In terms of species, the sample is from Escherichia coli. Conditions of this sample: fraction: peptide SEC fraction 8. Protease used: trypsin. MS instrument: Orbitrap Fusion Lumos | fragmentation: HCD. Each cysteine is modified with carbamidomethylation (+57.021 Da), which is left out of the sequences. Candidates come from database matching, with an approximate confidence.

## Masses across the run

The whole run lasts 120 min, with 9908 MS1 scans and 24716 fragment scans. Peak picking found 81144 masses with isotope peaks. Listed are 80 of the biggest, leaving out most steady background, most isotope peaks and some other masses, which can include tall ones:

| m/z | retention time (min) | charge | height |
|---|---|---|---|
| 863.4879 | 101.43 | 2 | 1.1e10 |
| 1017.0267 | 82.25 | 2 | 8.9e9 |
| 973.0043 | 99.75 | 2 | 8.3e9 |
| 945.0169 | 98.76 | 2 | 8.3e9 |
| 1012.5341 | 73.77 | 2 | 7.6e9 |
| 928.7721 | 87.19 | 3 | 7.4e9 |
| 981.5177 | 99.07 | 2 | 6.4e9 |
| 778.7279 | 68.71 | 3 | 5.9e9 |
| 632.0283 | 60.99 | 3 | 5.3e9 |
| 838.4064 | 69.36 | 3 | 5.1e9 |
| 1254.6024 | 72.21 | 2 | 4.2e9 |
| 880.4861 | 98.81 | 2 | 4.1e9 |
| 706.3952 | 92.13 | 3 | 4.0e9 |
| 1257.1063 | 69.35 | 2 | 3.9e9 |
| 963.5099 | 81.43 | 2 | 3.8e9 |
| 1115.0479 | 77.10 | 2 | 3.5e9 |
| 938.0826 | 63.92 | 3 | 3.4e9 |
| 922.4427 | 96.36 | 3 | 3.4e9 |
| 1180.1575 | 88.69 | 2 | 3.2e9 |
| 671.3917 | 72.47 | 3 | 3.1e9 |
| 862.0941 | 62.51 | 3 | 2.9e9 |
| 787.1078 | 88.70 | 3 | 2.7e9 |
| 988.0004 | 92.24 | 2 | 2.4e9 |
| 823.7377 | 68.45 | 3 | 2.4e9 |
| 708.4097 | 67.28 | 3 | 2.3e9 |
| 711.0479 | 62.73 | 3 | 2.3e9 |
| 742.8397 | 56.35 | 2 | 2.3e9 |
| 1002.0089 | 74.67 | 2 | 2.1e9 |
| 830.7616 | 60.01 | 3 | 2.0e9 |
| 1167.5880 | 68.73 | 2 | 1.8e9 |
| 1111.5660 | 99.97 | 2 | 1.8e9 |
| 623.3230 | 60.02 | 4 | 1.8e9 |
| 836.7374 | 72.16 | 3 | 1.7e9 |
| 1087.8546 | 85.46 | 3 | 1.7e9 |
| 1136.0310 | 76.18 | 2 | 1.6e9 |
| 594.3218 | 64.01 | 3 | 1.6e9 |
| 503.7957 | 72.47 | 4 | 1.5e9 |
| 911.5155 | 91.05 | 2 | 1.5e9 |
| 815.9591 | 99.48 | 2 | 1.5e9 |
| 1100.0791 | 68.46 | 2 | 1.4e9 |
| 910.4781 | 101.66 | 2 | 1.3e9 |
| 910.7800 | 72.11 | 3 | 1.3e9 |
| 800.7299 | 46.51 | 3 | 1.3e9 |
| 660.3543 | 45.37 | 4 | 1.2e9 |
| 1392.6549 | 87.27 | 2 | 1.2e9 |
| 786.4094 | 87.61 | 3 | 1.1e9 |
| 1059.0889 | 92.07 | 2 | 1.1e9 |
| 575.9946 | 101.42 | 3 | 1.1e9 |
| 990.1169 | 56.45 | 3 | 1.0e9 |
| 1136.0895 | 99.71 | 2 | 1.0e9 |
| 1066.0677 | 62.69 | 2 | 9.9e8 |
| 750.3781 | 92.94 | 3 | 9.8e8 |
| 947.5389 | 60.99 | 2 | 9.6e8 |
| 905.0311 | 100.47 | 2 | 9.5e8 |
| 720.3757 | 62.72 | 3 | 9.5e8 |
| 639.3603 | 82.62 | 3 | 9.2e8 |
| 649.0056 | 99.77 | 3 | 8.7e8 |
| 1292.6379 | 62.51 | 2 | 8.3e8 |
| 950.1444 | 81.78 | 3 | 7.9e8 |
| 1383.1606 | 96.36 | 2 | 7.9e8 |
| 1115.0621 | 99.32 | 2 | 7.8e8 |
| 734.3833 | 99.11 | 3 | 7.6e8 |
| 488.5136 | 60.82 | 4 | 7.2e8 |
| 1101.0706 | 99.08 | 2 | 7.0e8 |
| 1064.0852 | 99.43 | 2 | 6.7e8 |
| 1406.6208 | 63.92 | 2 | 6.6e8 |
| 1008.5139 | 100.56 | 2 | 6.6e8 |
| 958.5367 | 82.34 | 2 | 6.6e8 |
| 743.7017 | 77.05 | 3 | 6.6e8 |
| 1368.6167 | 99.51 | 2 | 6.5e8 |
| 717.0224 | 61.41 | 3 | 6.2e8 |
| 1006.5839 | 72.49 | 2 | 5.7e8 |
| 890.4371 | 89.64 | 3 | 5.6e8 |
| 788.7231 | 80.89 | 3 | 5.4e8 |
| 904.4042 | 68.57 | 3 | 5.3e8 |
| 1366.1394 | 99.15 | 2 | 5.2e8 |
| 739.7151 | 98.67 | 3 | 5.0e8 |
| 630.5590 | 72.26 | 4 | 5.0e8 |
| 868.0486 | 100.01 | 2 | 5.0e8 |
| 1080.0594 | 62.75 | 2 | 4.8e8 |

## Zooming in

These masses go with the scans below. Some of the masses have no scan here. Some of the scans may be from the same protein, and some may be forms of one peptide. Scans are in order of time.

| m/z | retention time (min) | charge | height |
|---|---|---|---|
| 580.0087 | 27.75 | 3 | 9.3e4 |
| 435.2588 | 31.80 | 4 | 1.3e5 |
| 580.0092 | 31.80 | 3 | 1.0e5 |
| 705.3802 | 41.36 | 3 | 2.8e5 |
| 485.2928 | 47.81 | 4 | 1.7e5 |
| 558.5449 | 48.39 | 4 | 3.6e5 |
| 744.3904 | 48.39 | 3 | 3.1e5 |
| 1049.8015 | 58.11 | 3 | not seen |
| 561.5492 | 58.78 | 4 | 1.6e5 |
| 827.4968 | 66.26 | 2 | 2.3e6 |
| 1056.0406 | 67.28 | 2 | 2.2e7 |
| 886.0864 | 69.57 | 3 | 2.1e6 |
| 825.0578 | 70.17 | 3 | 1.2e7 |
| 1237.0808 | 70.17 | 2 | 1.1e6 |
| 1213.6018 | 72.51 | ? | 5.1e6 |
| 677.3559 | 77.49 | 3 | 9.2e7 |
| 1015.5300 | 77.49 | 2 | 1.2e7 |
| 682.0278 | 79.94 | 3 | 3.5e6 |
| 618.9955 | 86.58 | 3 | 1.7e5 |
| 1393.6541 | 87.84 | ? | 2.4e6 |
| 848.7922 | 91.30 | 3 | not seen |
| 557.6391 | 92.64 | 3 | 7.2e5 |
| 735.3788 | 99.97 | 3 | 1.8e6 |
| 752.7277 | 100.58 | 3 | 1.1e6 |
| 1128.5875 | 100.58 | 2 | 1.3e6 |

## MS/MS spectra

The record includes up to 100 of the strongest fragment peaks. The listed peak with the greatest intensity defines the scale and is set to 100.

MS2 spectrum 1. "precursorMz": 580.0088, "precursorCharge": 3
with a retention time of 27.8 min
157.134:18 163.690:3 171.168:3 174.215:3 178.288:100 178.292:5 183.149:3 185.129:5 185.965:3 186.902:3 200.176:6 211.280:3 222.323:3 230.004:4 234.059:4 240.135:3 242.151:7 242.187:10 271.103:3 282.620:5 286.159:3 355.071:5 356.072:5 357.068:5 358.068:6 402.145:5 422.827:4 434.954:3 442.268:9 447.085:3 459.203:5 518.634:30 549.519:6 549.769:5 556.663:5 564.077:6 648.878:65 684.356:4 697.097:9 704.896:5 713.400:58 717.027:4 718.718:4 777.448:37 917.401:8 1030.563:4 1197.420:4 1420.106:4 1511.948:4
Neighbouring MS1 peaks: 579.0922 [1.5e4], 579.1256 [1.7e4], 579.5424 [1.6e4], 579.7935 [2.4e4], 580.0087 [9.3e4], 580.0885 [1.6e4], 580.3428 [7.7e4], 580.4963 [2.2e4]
Fragment annotation: a2 = 157.134 | b2 = 185.129 | b4 = 442.268 | y15+++ = 518.634 | y13++ = 648.878 | y14++ = 713.400 | y15++ = 777.448
Peptide: ALKEPAR(+14.02)PMVAIVGGSK - long shot

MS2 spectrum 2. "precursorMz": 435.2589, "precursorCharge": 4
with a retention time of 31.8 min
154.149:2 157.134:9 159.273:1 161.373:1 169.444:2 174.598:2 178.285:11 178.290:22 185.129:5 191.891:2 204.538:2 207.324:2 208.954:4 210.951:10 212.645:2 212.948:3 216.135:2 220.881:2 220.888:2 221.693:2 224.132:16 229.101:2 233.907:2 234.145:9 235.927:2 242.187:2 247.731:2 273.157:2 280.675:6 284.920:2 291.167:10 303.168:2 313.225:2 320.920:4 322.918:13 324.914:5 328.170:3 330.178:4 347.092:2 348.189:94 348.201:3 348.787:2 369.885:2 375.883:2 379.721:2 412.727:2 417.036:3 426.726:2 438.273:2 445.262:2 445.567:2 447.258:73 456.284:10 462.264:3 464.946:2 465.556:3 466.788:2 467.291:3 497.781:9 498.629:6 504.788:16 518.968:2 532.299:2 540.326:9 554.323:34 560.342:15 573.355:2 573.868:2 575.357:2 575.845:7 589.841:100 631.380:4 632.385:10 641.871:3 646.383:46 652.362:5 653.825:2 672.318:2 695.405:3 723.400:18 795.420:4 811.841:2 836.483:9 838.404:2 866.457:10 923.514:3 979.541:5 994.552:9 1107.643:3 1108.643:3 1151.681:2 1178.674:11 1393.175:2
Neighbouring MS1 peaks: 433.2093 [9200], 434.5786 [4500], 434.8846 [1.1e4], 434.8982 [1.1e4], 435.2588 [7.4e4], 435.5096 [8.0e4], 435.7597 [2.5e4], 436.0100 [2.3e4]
Fragment annotation: a2 = 157.134 | y4++ = 174.598 | b2 = 185.129 | y2-H2O = 216.135 | y5++ = 224.132 | internal PM = 229.101 | y2 = 234.145 | internal LK = 242.187 | y3-H2O = 273.157 | y6++ = 280.675 | y3 = 291.167 | b3 = 313.225 | internal PMV = 328.170 | y4-H2O = 330.178 | y4 = 348.189 | b10+++ = 369.885 | b4-H2O = 438.273 | y5 = 447.258 | b4 = 456.284 | b9++ = 504.788 | b10++ = 554.323 | y6 = 560.342 | b11++ = 589.841 | y7 = 631.380 | y13++ = 641.871 | b12++ = 646.383 | internal PARPMV = 652.362 | b10 = 1107.643 | b10 isotope = 1108.643 | b11 = 1178.674
Peptide: ALKE(+14.02)PARPMVAIVGGSK - very likely

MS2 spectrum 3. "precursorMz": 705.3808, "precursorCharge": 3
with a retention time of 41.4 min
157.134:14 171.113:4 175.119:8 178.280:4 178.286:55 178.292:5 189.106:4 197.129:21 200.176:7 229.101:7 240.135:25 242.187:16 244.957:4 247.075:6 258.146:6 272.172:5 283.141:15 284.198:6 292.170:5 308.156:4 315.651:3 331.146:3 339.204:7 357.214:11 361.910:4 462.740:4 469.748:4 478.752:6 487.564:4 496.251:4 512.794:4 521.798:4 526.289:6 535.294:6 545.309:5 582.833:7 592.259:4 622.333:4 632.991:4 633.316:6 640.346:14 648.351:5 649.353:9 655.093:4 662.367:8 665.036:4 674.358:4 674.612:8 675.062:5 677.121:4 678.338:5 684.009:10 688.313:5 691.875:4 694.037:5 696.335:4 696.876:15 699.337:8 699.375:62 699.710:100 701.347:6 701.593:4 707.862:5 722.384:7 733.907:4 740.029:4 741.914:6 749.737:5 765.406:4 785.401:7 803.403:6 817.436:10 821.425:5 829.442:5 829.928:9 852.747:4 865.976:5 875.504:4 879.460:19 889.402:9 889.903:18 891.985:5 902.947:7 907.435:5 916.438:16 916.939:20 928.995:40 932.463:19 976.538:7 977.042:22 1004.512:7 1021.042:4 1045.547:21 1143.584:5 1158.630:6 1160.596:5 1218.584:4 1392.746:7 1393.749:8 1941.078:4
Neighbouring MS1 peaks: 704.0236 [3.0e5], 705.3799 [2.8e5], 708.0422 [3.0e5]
Fragment annotation: y1 = 175.119 | b2-H2O = 240.135 | b2 = 258.146 | internal QAM = 331.146 | b3-H2O = 339.204 | b3 = 357.214 | b8-H2O++ = 469.748 | b8++ = 478.752 | b9-H2O++ = 526.289 | b9++ = 535.294 | b10-H2O++ = 582.833 | y5 = 633.316 | b11-H2O++ = 640.346 | y11++ = 648.351 | b11++ = 649.353 | y17+++ = 662.367 | y12++ = 696.876 | precursor-H2O+++ = 699.375 | precursor-NH3+++ = 699.710 | b6 = 722.384 | y13++ = 765.406 | y7 = 817.436 | y14++ = 829.928 | y15++ = 879.460 | y16++ = 928.995 | y8 = 932.463 | y9 = 1045.547 | y10 = 1158.630 | y12 = 1392.746 | b12-NH3 = 1393.749
Peptide: EKVVEHPHILDIAQQAMR - near certain

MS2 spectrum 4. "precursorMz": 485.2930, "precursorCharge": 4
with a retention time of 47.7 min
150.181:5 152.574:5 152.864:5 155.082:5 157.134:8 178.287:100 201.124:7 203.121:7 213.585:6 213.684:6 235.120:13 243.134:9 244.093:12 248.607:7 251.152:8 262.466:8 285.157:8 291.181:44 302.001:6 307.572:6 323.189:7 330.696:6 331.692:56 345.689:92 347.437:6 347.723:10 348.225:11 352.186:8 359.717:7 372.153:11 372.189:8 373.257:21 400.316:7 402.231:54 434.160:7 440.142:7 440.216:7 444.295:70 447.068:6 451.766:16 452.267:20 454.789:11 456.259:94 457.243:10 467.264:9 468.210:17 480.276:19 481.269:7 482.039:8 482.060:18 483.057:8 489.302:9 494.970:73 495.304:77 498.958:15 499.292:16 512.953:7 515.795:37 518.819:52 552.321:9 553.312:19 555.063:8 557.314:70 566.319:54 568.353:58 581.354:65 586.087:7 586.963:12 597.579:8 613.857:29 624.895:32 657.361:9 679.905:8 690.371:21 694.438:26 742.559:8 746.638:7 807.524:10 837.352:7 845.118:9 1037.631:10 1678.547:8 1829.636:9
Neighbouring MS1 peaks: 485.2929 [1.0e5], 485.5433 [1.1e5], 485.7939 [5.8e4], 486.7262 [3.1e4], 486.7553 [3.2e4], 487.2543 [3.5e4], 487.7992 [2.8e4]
Fragment annotation: internal PH = 235.120 | internal IE = 243.134 | internal HL = 251.152 | y5++ = 291.181 | b6++ = 345.689 | y6++ = 347.723 | y3 = 373.257 | b7++ = 402.231 | y4 = 444.295 | b8++ = 451.766 | y8++ = 454.789 | b4 = 456.259 | b9++ = 480.276 | y14+++ = 494.970 | y14+++ isotope = 495.304 | b14+++ = 498.958 | b14+++ isotope = 499.292 | b10++ = 515.795 | y10++ = 518.819 | b5 = 553.312 | b11-H2O++ = 557.314 | b11++ = 566.319 | y11++ = 568.353 | y5 = 581.354 | b12-H2O++ = 613.857 | y12++ = 624.895 | b6 = 690.371 | y6 = 694.438 | y7 = 807.524
Peptide: RGIEPHLVGATILHAVVR - near certain

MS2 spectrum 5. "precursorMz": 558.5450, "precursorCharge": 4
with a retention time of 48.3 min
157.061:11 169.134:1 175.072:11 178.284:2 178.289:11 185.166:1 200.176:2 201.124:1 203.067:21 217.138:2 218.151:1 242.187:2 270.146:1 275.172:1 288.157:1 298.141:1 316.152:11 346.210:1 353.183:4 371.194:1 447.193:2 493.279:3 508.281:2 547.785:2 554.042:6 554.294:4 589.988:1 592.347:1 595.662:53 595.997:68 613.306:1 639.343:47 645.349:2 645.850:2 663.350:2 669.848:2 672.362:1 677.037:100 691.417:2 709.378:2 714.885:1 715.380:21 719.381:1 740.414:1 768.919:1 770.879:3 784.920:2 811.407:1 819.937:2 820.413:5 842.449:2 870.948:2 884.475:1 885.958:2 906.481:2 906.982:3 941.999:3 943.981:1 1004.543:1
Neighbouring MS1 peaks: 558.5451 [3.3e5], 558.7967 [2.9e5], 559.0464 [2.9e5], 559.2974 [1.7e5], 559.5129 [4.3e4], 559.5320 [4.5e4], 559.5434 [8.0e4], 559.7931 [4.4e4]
Fragment annotation: a2 = 175.072 | y2-NH3 = 201.124 | b2 = 203.067 | y2 = 218.151 | y3 = 275.172 | a3 = 288.157 | b3-H2O = 298.141 | b3 = 316.152 | y4 = 346.210 | b4 = 447.193 | y5 = 493.279 | precursor-H2O++++ = 554.042 | precursor-NH3++++ = 554.294 | y6 = 592.347 | y16+++ = 595.662 | y16+++ isotope = 595.997 | y17+++ = 639.343 | y12++ = 645.349 | y12++ isotope = 645.850 | y18+++ = 677.037 | y7 = 691.417 | y19+++ = 715.380 | b13++ = 770.879 | b14-H2O++ = 811.407 | b14++ = 820.413 | y16-NH3++ = 884.475 | y10 = 1004.543
Peptide: SDLMPIREERPTDVVFAGAK - near certain

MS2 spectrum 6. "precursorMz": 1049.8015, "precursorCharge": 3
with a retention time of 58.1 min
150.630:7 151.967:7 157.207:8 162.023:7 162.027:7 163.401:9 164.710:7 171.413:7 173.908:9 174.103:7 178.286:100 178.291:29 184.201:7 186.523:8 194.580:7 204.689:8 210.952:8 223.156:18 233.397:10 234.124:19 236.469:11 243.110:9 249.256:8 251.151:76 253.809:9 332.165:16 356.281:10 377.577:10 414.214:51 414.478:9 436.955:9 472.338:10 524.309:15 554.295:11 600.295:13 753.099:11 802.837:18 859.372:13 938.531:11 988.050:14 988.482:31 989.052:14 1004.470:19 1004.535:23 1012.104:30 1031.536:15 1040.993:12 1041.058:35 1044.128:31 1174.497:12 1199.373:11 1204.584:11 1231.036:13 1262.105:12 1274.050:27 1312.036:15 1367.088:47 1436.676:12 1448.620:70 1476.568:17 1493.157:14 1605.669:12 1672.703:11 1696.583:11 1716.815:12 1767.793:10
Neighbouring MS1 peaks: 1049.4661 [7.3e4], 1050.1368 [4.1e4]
Fragment annotation: a2 = 223.156 | b2 = 251.151 | b3 = 414.214 | y4 = 524.309 | b4 = 600.295 | y13++ = 802.837 | y14++ = 859.372 | y22++ = 1274.050 | b22++ = 1312.036 | y23++ = 1367.088 | y24++ = 1448.620 | y12 = 1476.568
Peptide: LHYWSLDDEQAAIKAESCDDCDTYLK selected as M+1 - very likely

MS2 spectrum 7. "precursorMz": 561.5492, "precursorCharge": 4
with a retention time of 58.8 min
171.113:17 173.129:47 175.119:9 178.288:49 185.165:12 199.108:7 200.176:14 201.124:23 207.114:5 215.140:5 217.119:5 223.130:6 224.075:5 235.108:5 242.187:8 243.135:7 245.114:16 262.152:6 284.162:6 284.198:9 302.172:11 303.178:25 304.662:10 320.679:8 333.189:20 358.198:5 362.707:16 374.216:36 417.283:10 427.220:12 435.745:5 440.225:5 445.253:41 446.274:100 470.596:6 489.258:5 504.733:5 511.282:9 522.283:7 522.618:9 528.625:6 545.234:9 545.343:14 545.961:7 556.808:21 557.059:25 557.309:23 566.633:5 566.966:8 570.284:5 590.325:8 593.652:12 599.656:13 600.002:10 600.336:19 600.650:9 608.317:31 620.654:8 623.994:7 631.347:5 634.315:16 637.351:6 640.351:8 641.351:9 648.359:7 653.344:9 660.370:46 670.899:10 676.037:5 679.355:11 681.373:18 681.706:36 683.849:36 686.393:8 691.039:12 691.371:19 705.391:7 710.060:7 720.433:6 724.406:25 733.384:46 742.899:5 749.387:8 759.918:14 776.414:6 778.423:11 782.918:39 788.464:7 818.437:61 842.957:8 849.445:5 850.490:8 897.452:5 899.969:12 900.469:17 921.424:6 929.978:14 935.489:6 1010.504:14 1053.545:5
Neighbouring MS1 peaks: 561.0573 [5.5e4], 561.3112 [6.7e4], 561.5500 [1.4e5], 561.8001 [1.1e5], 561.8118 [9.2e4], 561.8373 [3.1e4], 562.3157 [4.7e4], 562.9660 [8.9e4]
Fragment annotation: y1 = 175.119 | y5++ = 223.130 | internal ALV = 284.198 | y3 = 303.178 | y6++ = 304.662 | y4 = 374.216 | y5 = 445.253 | b13+++ = 489.258 | b14+++ = 522.283 | b14+++ isotope = 522.618 | b15+++ = 545.961 | b10++ = 570.284 | y6 = 608.317 | b17+++ = 623.994 | b11++ = 634.315 | y7 = 679.355 | b12++ = 683.849 | b13++ = 733.384 | y8 = 778.423 | b14++ = 782.918 | b15++ = 818.437 | b16++ = 899.969 | b16++ isotope = 900.469 | b17++ = 935.489
Peptide: GRDFNEALVHQVVVAYAAGAR - near certain

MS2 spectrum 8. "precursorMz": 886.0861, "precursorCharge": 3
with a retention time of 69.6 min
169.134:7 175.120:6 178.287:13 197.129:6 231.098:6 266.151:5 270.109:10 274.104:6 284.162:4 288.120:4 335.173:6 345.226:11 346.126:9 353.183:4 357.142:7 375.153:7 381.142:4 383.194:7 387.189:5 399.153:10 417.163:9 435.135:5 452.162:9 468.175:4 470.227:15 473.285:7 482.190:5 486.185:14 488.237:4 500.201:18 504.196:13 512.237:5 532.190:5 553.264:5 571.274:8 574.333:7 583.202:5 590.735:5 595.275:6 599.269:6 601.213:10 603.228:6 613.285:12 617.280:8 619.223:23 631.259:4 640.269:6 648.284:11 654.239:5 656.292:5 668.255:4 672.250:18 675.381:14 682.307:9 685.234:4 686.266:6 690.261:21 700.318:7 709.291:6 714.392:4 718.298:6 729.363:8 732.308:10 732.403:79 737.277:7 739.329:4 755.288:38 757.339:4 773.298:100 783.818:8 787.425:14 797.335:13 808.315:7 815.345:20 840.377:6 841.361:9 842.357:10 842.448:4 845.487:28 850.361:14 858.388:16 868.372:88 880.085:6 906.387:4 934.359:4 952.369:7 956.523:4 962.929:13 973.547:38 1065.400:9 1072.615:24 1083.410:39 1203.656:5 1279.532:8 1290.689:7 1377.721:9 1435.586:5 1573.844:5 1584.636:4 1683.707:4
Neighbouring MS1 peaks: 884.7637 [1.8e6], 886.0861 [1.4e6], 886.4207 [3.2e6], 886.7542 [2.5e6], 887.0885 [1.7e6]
Fragment annotation: y1 = 175.120 | internal PVS-H2O = 266.151 | internal PVS = 284.162 | y3 = 345.226 | b3-NH3 = 435.135 | b3 = 452.162 | y4 = 473.285 | b4-NH3 = 532.190 | y5 = 574.333 | b5-NH3 = 631.259 | b5 = 648.284 | y6 = 675.381 | y7-H2O = 714.392 | y7 = 732.403 | y15++ = 787.425 | b6 = 808.315 | y8 = 845.487 | precursor-H2O+++ = 880.085 | b8-H2O = 934.359 | b8 = 952.369 | y9-NH3 = 956.523 | y9 = 973.547 | b9-H2O = 1065.400 | y10 = 1072.615 | b9 = 1083.410 | y11 = 1203.656 | b11 = 1279.532 | y12 = 1290.689 | y13 = 1377.721 | b13-H2O = 1435.586 | y15 = 1573.844 | b14 = 1584.636 | b15 = 1683.707
Peptide: QYCPVCGSMPVSSMVQIGTTQGLR - near certain

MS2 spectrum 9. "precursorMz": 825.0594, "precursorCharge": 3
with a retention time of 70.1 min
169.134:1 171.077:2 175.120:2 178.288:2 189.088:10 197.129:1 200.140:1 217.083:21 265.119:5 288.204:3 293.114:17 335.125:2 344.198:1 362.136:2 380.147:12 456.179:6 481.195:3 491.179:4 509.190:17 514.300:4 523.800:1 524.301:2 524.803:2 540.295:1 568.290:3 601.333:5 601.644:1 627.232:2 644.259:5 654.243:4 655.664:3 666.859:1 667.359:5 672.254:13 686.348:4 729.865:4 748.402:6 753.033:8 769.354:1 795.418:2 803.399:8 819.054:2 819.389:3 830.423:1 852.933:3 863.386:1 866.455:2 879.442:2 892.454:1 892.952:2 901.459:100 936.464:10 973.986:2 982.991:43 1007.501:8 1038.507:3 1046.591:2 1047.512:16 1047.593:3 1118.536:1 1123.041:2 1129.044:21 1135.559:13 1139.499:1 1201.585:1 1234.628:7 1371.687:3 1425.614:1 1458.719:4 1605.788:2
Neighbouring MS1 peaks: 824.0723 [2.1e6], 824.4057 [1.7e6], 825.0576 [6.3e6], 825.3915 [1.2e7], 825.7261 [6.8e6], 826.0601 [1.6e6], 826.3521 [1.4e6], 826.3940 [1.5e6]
Fragment annotation: internal PV-CO = 169.134 | y1 = 175.120 | a2 = 189.088 | internal PV = 197.129 | b2 = 217.083 | internal EY-CO = 265.119 | y2 = 288.204 | internal EY = 293.114 | internal PVF = 344.198 | b3-H2O = 362.136 | b3 = 380.147 | internal YEY = 456.179 | a4 = 481.195 | b4-H2O = 491.179 | b4 = 509.190 | y4 = 514.300 | y10++ = 568.290 | y5 = 601.333 | a5 = 644.259 | b5-H2O = 654.243 | internal PVFSHV = 667.359 | b5 = 672.254 | y12++ = 686.348 | y13++ = 729.865 | y6 = 748.402 | y19+++ = 753.033 | b13++ = 769.354 | y14++ = 803.399 | precursor-H2O+++ = 819.054 | precursor-NH3+++ = 819.389 | y15++ = 852.933 | b15++ = 863.386 | y7 = 879.442 | y16-H2O++ = 892.454 | y16-NH3++ = 892.952 | y16++ = 901.459 | y8 = 936.464 | y17-H2O++ = 973.986 | y17++ = 982.991 | y9 = 1007.501 | y18-H2O++ = 1038.507 | y18++ = 1047.512 | y10-NH3 = 1118.536 | y19++ = 1129.044 | y10 = 1135.559 | y11 = 1234.628 | y12 = 1371.687 | y13 = 1458.719 | y14 = 1605.788
Peptide: SEYEYPVFSHVQAGMFSPELR - near certain

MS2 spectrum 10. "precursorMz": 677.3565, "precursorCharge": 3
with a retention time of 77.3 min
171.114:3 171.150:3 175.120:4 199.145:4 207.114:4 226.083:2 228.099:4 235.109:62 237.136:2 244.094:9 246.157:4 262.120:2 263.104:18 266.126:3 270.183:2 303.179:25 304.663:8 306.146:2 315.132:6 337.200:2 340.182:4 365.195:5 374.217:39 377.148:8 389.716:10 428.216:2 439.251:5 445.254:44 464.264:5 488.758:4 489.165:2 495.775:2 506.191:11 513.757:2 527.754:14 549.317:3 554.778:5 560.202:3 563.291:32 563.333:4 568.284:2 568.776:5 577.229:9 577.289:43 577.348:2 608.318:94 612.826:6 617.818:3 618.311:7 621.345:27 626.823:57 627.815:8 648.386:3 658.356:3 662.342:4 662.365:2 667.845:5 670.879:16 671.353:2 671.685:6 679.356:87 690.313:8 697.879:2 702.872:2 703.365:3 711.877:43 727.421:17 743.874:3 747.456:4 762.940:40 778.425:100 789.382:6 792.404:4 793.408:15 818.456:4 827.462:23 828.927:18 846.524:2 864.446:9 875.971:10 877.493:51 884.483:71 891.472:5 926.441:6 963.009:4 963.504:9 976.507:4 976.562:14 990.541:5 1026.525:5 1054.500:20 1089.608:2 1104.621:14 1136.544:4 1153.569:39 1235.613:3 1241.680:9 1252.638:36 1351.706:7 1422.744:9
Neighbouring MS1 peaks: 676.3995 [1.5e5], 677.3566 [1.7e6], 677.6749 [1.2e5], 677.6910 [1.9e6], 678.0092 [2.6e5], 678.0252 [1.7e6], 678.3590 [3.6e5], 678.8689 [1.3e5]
Compared with scan 7, the neutral mass is about 213.12 Da lighter. The peaks in common include scan 7's y1, y3, y4, y5, y6, y6++, y7 and y8. Moved by the same mass, divided by the ion's charge: scan 7's b11++ to 527.754 (b9++ here), b12++ to 577.289 (b10++ here), b13++ to 626.823 (b11++ here), b15++ to 711.877 (b13++ here), b16++ to 793.408 (b14++ here).
Fragment annotation: internal VA = 171.114 | internal VV-CO = 171.150 | y1 = 175.120 | internal VV = 199.145 | internal NE-H2O = 226.083 | a2 = 235.109 | internal VH = 237.136 | internal NE = 244.094 | y2 = 246.157 | internal FN = 262.120 | b2 = 263.104 | internal HQ = 266.126 | internal VVA = 270.183 | y3 = 303.179 | y6++ = 304.663 | internal AYA = 306.146 | internal NEA = 315.132 | y7++ = 340.182 | internal VHQ = 365.195 | y4 = 374.217 | b3 = 377.148 | y8++ = 389.716 | internal NEAL = 428.216 | y9++ = 439.251 | y5 = 445.254 | internal VHQV = 464.264 | b4-NH3 = 489.165 | b4 = 506.191 | b9++ = 527.754 | b5-NH3 = 560.202 | b10-H2O++ = 568.284 | b10-NH3++ = 568.776 | b5 = 577.229 | b10++ = 577.289 | y6 = 608.318 | y12-NH3++ = 612.826 | b11-H2O++ = 617.818 | b11-NH3++ = 618.311 | y12++ = 621.345 | b11++ = 626.823 | y13-NH3++ = 662.365 | b12-NH3++ = 667.845 | y13++ = 670.879 | precursor-H2O+++ = 671.353 | precursor-NH3+++ = 671.685 | y7 = 679.356 | b6 = 690.313 | b13-H2O++ = 702.872 | b13-NH3++ = 703.365 | b13++ = 711.877 | y14++ = 727.421 | y15++ = 762.940 | y8 = 778.425 | b7 = 789.382 | b14++ = 793.408 | y16-H2O++ = 818.456 | y16++ = 827.462 | b15++ = 828.927 | b16++ = 864.446 | y17-NH3++ = 875.971 | y9 = 877.493 | y17++ = 884.483 | b8 = 926.441 | y10 = 976.562 | b9 = 1054.500 | y11 = 1104.621 | b10-NH3 = 1136.544 | b10 = 1153.569 | b11-NH3 = 1235.613 | y12 = 1241.680 | b11 = 1252.638 | b12 = 1351.706 | b13 = 1422.744
Peptide: DFNEALVHQVVVAYAAGAR - near certain

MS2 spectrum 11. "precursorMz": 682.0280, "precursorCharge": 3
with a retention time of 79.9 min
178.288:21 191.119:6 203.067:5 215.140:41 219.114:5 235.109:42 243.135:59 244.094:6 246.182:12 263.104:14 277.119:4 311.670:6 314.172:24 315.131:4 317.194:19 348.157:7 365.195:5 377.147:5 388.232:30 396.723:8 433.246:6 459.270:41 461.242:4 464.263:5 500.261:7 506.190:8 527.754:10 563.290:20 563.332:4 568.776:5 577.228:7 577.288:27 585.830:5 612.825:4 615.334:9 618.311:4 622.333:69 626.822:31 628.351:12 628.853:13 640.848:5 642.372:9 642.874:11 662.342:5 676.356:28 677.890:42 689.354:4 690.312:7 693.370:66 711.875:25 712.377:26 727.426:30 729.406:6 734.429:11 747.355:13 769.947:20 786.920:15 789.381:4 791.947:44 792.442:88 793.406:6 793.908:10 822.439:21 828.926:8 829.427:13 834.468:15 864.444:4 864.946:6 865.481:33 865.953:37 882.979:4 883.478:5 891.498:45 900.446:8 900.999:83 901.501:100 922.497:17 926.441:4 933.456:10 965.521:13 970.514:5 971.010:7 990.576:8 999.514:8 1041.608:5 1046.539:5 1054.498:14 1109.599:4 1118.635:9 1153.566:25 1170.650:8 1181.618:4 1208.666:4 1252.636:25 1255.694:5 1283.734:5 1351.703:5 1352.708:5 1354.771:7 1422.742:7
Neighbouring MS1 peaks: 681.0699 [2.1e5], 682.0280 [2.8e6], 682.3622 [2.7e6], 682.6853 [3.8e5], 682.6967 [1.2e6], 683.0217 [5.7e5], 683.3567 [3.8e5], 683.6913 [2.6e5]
Compared with scan 10, this peptide measures about 14.01 Da heavier. The peaks in common include that scan's b11, b11++, b12, b13, b13++, b14++, b15++ and b16++. Shifted by that mass, divided by the ion's charge: that scan's y3 to 317.194, y4 to 388.232, y5 to 459.270, y6 to 622.333, y6++ to 311.670.
Fragment annotation: a2 = 235.109 | internal NE = 244.094 | b2 = 263.104 | y6++ = 311.670 | internal EAL = 314.172 | internal NEA = 315.131 | y3 = 317.194 | internal VHQ = 365.195 | b3 = 377.147 | y4 = 388.232 | y8++ = 396.723 | internal VVAY = 433.246 | y5 = 459.270 | internal VHQV = 464.263 | b4 = 506.190 | b9++ = 527.754 | b10-NH3++ = 568.776 | b5 = 577.228 | b10++ = 577.288 | b11-NH3++ = 618.311 | y6 = 622.333 | b11++ = 626.822 | y12++ = 628.351 | y12++ isotope = 628.853 | b12++ = 676.356 | y13++ = 677.890 | b6 = 690.312 | y7 = 693.370 | b13++ = 711.875 | b13++ isotope = 712.377 | y14++ = 734.429 | y15++ = 769.947 | b7 = 789.381 | y8 = 792.442 | b14++ = 793.406 | b14++ isotope = 793.908 | b15++ = 828.926 | b15++ isotope = 829.427 | y16++ = 834.468 | b16++ = 864.444 | b16++ isotope = 864.946 | y17-NH3++ = 882.979 | y17-NH3++ isotope = 883.478 | b8 = 926.441 | y10 = 990.576 | b9 = 1054.498 | y11 = 1118.635 | b10 = 1153.566 | b11 = 1252.636 | y12 = 1255.694 | b12 = 1351.703 | b12 isotope = 1352.708 | y13 = 1354.771 | b13 = 1422.742
Peptide: DFNEALVHQVVVAYAAGAR(+14.02) - very likely

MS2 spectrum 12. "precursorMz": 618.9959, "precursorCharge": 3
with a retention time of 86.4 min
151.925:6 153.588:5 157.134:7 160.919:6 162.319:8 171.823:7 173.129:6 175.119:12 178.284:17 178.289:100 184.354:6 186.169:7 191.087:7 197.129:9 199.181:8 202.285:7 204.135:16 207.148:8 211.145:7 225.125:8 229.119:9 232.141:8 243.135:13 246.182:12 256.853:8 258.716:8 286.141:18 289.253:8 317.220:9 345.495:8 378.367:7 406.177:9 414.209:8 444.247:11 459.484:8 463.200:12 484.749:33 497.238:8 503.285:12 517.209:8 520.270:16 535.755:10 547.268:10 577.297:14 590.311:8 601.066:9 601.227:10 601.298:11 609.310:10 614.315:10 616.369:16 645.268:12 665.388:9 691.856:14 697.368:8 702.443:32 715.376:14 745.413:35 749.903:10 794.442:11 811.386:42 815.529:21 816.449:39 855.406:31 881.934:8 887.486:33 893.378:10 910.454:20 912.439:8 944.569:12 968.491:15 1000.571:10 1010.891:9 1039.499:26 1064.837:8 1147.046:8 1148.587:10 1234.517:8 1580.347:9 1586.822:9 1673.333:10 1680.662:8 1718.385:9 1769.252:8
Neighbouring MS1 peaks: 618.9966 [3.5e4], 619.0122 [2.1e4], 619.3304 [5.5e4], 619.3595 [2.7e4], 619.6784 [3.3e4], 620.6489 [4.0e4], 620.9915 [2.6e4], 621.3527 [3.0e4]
Fragment annotation: y2 = 204.135 | b3 = 286.141 | y3 = 317.220 | y9++ = 444.247 | y5 = 503.285 | b5 = 517.209 | y6 = 616.369 | b7 = 645.268 | y7 = 745.413 | y15++ = 749.903 | y8 = 816.449 | b9 = 855.406 | y9 = 887.486 | b10 = 968.491 | y10 = 1000.571
Peptide: ADVACAGPLLAAELDALGK - near certain

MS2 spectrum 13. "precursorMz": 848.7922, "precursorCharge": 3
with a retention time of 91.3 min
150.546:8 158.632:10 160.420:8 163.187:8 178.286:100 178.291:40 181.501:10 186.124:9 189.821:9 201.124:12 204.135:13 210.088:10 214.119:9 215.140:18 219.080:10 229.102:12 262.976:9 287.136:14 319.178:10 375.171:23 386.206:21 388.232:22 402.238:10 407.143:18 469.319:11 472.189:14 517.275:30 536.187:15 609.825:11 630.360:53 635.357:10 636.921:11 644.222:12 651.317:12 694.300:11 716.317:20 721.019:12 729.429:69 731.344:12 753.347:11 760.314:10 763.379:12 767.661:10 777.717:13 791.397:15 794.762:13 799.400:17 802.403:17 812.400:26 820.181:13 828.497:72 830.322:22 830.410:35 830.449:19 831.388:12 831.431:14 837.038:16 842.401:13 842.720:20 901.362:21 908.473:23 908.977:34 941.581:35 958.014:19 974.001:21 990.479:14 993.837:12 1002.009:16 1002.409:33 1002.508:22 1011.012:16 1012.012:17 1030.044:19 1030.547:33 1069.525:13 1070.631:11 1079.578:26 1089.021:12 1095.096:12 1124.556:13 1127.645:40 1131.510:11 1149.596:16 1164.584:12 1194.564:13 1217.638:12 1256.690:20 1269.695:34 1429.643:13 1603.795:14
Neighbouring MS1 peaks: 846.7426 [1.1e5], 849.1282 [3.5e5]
Fragment annotation: y3 = 388.232 | y4 = 517.275 | y5 = 630.360 | y6 = 729.429 | b15++ = 802.403 | y7 = 828.497 | b17++ = 908.473 | b17++ isotope = 908.977 | y8 = 941.581 | b18++ = 958.014 | y9 = 1070.631 | y10 = 1127.645 | b11 = 1217.638 | y11 = 1256.690 | b15 = 1603.795
Peptide: LVKDYLDGVDVAEGELVVLENVR - very likely

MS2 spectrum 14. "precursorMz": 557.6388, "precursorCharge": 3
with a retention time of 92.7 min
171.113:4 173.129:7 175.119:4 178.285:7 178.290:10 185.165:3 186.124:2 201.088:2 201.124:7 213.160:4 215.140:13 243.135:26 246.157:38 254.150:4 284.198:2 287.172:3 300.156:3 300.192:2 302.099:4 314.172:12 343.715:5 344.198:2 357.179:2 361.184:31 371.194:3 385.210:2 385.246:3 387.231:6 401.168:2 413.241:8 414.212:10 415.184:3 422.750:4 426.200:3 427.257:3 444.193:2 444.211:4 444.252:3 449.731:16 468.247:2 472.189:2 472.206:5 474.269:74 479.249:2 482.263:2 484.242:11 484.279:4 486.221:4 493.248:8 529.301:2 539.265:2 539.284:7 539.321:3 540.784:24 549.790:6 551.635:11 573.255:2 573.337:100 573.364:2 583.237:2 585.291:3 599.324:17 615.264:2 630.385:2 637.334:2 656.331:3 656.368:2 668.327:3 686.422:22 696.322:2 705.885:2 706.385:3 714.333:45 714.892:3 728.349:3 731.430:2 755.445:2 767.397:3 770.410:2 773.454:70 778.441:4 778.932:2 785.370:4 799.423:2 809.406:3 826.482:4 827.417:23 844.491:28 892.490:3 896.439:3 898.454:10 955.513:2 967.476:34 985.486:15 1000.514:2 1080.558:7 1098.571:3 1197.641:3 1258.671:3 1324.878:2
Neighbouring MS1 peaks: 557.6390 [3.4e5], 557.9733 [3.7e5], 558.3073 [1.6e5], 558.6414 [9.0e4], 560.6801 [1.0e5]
Fragment annotation: internal AV = 171.113 | internal SL-CO = 173.129 | y1 = 175.119 | internal LV-CO = 185.165 | internal EA = 201.088 | internal SL = 201.124 | internal LV = 213.160 | a2 = 215.140 | b2 = 243.135 | y2 = 246.157 | y5++ = 287.172 | internal EAV = 300.156 | internal SLV = 300.192 | internal ADD = 302.099 | b3 = 314.172 | y6++ = 343.715 | internal AVAD = 357.179 | y3 = 361.184 | internal EAVA = 371.194 | a4 = 385.246 | y7++ = 387.231 | internal VADD = 401.168 | b4 = 413.241 | internal ADDL = 415.184 | y8++ = 422.750 | y4 = 474.269 | b5 = 484.279 | precursor-H2O+++ = 551.635 | y5 = 573.337 | y6 = 686.422 | b7-H2O = 696.322 | y14-H2O++ = 705.885 | y14-H2O++ isotope = 706.385 | b7 = 714.333 | y14++ = 714.892 | y7-H2O = 755.445 | y15-H2O++ = 770.410 | y7 = 773.454 | a8 = 799.423 | b8-H2O = 809.406 | y8-H2O = 826.482 | b8 = 827.417 | y8 = 844.491 | b9 = 898.454 | b10-H2O = 967.476 | b10 = 985.486 | b11-H2O = 1080.558 | b11 = 1098.571 | b12 = 1197.641 | y12 = 1258.671
Peptide: IEAVADDLASLVLDAR - near certain

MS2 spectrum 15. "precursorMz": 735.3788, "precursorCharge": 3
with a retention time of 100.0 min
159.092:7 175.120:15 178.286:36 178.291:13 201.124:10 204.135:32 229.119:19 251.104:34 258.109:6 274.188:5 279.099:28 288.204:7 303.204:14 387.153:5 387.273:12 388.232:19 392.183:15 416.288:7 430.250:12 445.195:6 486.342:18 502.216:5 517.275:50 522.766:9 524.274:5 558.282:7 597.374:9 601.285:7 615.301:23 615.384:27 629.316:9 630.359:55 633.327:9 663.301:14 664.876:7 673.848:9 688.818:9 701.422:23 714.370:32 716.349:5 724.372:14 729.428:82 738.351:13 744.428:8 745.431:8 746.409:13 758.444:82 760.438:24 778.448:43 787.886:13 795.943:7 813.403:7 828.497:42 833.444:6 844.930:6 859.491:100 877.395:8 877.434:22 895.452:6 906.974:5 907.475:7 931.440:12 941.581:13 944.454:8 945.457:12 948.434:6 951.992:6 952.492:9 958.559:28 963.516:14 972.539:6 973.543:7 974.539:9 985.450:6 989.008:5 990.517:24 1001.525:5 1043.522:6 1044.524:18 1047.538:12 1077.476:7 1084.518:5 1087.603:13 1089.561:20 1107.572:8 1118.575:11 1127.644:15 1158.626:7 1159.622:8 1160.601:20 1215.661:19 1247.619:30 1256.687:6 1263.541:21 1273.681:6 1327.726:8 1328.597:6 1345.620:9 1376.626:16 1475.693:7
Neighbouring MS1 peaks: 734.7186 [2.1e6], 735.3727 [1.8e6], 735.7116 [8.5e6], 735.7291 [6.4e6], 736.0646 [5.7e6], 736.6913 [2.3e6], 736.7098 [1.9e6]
Compared with scan 13, this peptide measures about 340.24 Da lighter. The peaks in common include scan 13's y3, y4, y5, y6, y7, y8, y10 and y11. Moved by the same mass: that scan's b11 to 877.395 (b8 here), b15 to 1263.541 (b12 here).
Fragment annotation: y1 = 175.120 | a2 = 251.104 | internal AEG = 258.109 | y2 = 274.188 | b2 = 279.099 | internal DGVD = 387.153 | y3 = 388.232 | b3 = 392.183 | y4 = 517.275 | y5 = 630.359 | b6 = 663.301 | y6 = 729.428 | y7 = 828.497 | b8 = 877.395 | y17++ = 906.974 | y17++ isotope = 907.475 | y8 = 941.581 | b9 = 948.434 | y18++ = 963.516 | b10 = 1077.476 | y10 = 1127.644 | y11 = 1256.687 | b12 = 1263.541 | y12 = 1327.726 | b13 = 1376.626 | b14 = 1475.693
Peptide: DYLDGVDVAEGELVVLENVR - near certain
Further peaks fit a co-eluting peptide: LDESGIVYIGAEVTGGDILVGK/3 at m/z 735.73, with y2 = 204.135 | b2 = 229.119 | y3 = 303.204 | y4 = 416.288 | b4 = 445.195 | b5 = 502.216 | b6 = 615.301 | y7 = 701.422 | b7 = 714.370 | y8 = 758.444 | y9 = 859.491 | b8 = 877.434 | y10 = 958.559 | b9 = 990.517 | b10 = 1047.538 | y11 = 1087.603 | b11 = 1118.575 | y13 = 1215.661 | b12 = 1247.619

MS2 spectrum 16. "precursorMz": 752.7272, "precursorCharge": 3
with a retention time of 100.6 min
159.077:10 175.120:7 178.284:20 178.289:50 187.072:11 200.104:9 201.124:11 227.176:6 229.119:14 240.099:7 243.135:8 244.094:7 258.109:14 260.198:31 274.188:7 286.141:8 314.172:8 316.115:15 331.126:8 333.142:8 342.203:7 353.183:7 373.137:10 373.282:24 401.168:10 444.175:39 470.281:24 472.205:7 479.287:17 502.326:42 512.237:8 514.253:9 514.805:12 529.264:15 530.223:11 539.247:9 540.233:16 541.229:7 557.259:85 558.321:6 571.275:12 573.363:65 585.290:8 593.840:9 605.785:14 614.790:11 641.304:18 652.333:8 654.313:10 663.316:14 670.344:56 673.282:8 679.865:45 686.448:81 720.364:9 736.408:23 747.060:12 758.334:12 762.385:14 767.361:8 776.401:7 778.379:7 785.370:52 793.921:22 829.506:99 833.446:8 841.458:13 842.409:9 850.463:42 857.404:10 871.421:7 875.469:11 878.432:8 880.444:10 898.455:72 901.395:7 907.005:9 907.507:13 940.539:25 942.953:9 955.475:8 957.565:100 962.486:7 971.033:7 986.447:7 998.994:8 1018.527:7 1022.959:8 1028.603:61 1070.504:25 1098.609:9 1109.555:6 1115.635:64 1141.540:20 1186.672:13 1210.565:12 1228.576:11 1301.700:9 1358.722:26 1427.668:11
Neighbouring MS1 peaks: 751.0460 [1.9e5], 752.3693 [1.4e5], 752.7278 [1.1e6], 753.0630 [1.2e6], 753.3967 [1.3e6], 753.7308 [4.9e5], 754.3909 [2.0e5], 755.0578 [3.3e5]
Fragment annotation: a2 = 159.077 | b2 = 187.072 | internal AQ = 200.104 | internal LD-CO = 201.124 | internal IL = 227.176 | internal LD = 229.119 | internal EQ-H2O = 240.099 | internal EI = 243.135 | internal GDA = 244.094 | internal EQ = 258.109 | y2 = 260.198 | internal DIG = 286.141 | internal LAE = 314.172 | b3 = 316.115 | internal GDAS = 331.126 | internal ILD = 342.203 | internal DEQ = 373.137 | y3 = 373.282 | internal DIGD = 401.168 | b4 = 444.175 | y8-H2O++ = 470.281 | y8++ = 479.287 | y4 = 502.326 | y9++ = 514.805 | a5 = 529.264 | b5-H2O = 539.247 | b5-NH3 = 540.233 | b5 = 557.259 | y10++ = 558.321 | y5 = 573.363 | y11++ = 593.840 | b6-H2O = 652.333 | b6 = 670.344 | y13++ = 679.865 | y6 = 686.448 | y14++ = 736.408 | precursor-NH3+++ = 747.060 | b7-H2O = 767.361 | b7 = 785.370 | y15++ = 793.921 | y7 = 829.506 | y16-H2O++ = 841.458 | y16++ = 850.463 | b8-H2O = 880.444 | b8 = 898.455 | y17++ = 907.005 | y17++ isotope = 907.507 | y8-NH3 = 940.539 | b9 = 955.475 | y8 = 957.565 | y18++ = 971.033 | y9 = 1028.603 | b10 = 1070.504 | y10-NH3 = 1098.609 | y10 = 1115.635 | b11 = 1141.540 | y11 = 1186.672 | b12-H2O = 1210.565 | b12 = 1228.576 | y12 = 1301.700 | y13 = 1358.722 | b14 = 1427.668
Peptide: ADEQILDIGDASAQE(+14.02)LAEILK - very likely

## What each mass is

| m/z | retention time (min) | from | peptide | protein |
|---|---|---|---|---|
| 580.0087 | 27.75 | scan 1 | ALKEPAR(+14.02)PMVAIVGGSK (only a guess) | pgk, if the peptide is right |
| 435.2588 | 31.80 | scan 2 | ALKE(+14.02)PARPMVAIVGGSK | pgk |
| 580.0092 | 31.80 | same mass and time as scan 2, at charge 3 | ALKE(+14.02)PARPMVAIVGGSK | pgk |
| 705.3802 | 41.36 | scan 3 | EKVVEHPHILDIAQQAMR | pepT |
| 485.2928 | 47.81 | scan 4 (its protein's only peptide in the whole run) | RGIEPHLVGATILHAVVR | mutM (rests on one peptide) |
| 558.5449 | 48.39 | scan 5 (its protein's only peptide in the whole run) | SDLMPIREERPTDVVFAGAK | yfcF (rests on one peptide) |
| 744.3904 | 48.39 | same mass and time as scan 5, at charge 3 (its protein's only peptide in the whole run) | SDLMPIREERPTDVVFAGAK | yfcF (rests on one peptide) |
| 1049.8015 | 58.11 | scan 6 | LHYWSLDDEQAAIKAESCDDCDTYLK selected as M+1 | fdhE |
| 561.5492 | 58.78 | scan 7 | GRDFNEALVHQVVVAYAAGAR | rplD |
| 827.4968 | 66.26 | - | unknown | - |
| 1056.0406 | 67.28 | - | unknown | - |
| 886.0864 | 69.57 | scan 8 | QYCPVCGSMPVSSMVQIGTTQGLR | fdhE |
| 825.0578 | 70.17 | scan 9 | SEYEYPVFSHVQAGMFSPELR | Phage repressor protein CI (Q8X7M5) |
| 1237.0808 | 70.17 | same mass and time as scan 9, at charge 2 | SEYEYPVFSHVQAGMFSPELR | Phage repressor protein CI (Q8X7M5) |
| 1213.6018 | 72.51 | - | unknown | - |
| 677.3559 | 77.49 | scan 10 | DFNEALVHQVVVAYAAGAR | rplD |
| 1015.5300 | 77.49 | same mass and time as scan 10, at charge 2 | DFNEALVHQVVVAYAAGAR | rplD |
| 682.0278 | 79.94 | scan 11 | DFNEALVHQVVVAYAAGAR(+14.02) | rplD |
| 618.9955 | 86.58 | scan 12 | ADVACAGPLLAAELDALGK | pgk |
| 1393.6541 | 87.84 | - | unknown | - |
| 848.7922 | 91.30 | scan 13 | LVKDYLDGVDVAEGELVVLENVR | pgk |
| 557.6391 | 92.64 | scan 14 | IEAVADDLASLVLDAR | fdhE |
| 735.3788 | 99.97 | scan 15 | DYLDGVDVAEGELVVLENVR | pgk |
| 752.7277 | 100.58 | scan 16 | ADEQILDIGDASAQE(+14.02)LAEILK | pgk |
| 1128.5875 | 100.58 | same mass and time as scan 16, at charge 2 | ADEQILDIGDASAQE(+14.02)LAEILK | pgk |

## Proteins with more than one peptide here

- Scans 2, 12, 13, 15 and 16: 5 peptides of Phosphoglycerate kinase (pgk, Q8XD03). These scans cover residues 91-113, 158-193 and 279-299 of its 387 residues. Scan 1 may belong here too.
- Scans 6, 8 and 14: 3 peptides of Protein FdhE (fdhE, P13024). These scans cover residues 188-211, 238-263 and 273-288 of its 309 residues.
- Scans 7, 10 and 11: 2 peptides of Large ribosomal subunit protein uL4 (rplD, P60725). These scans cover residues 20-40 of its 201 residues.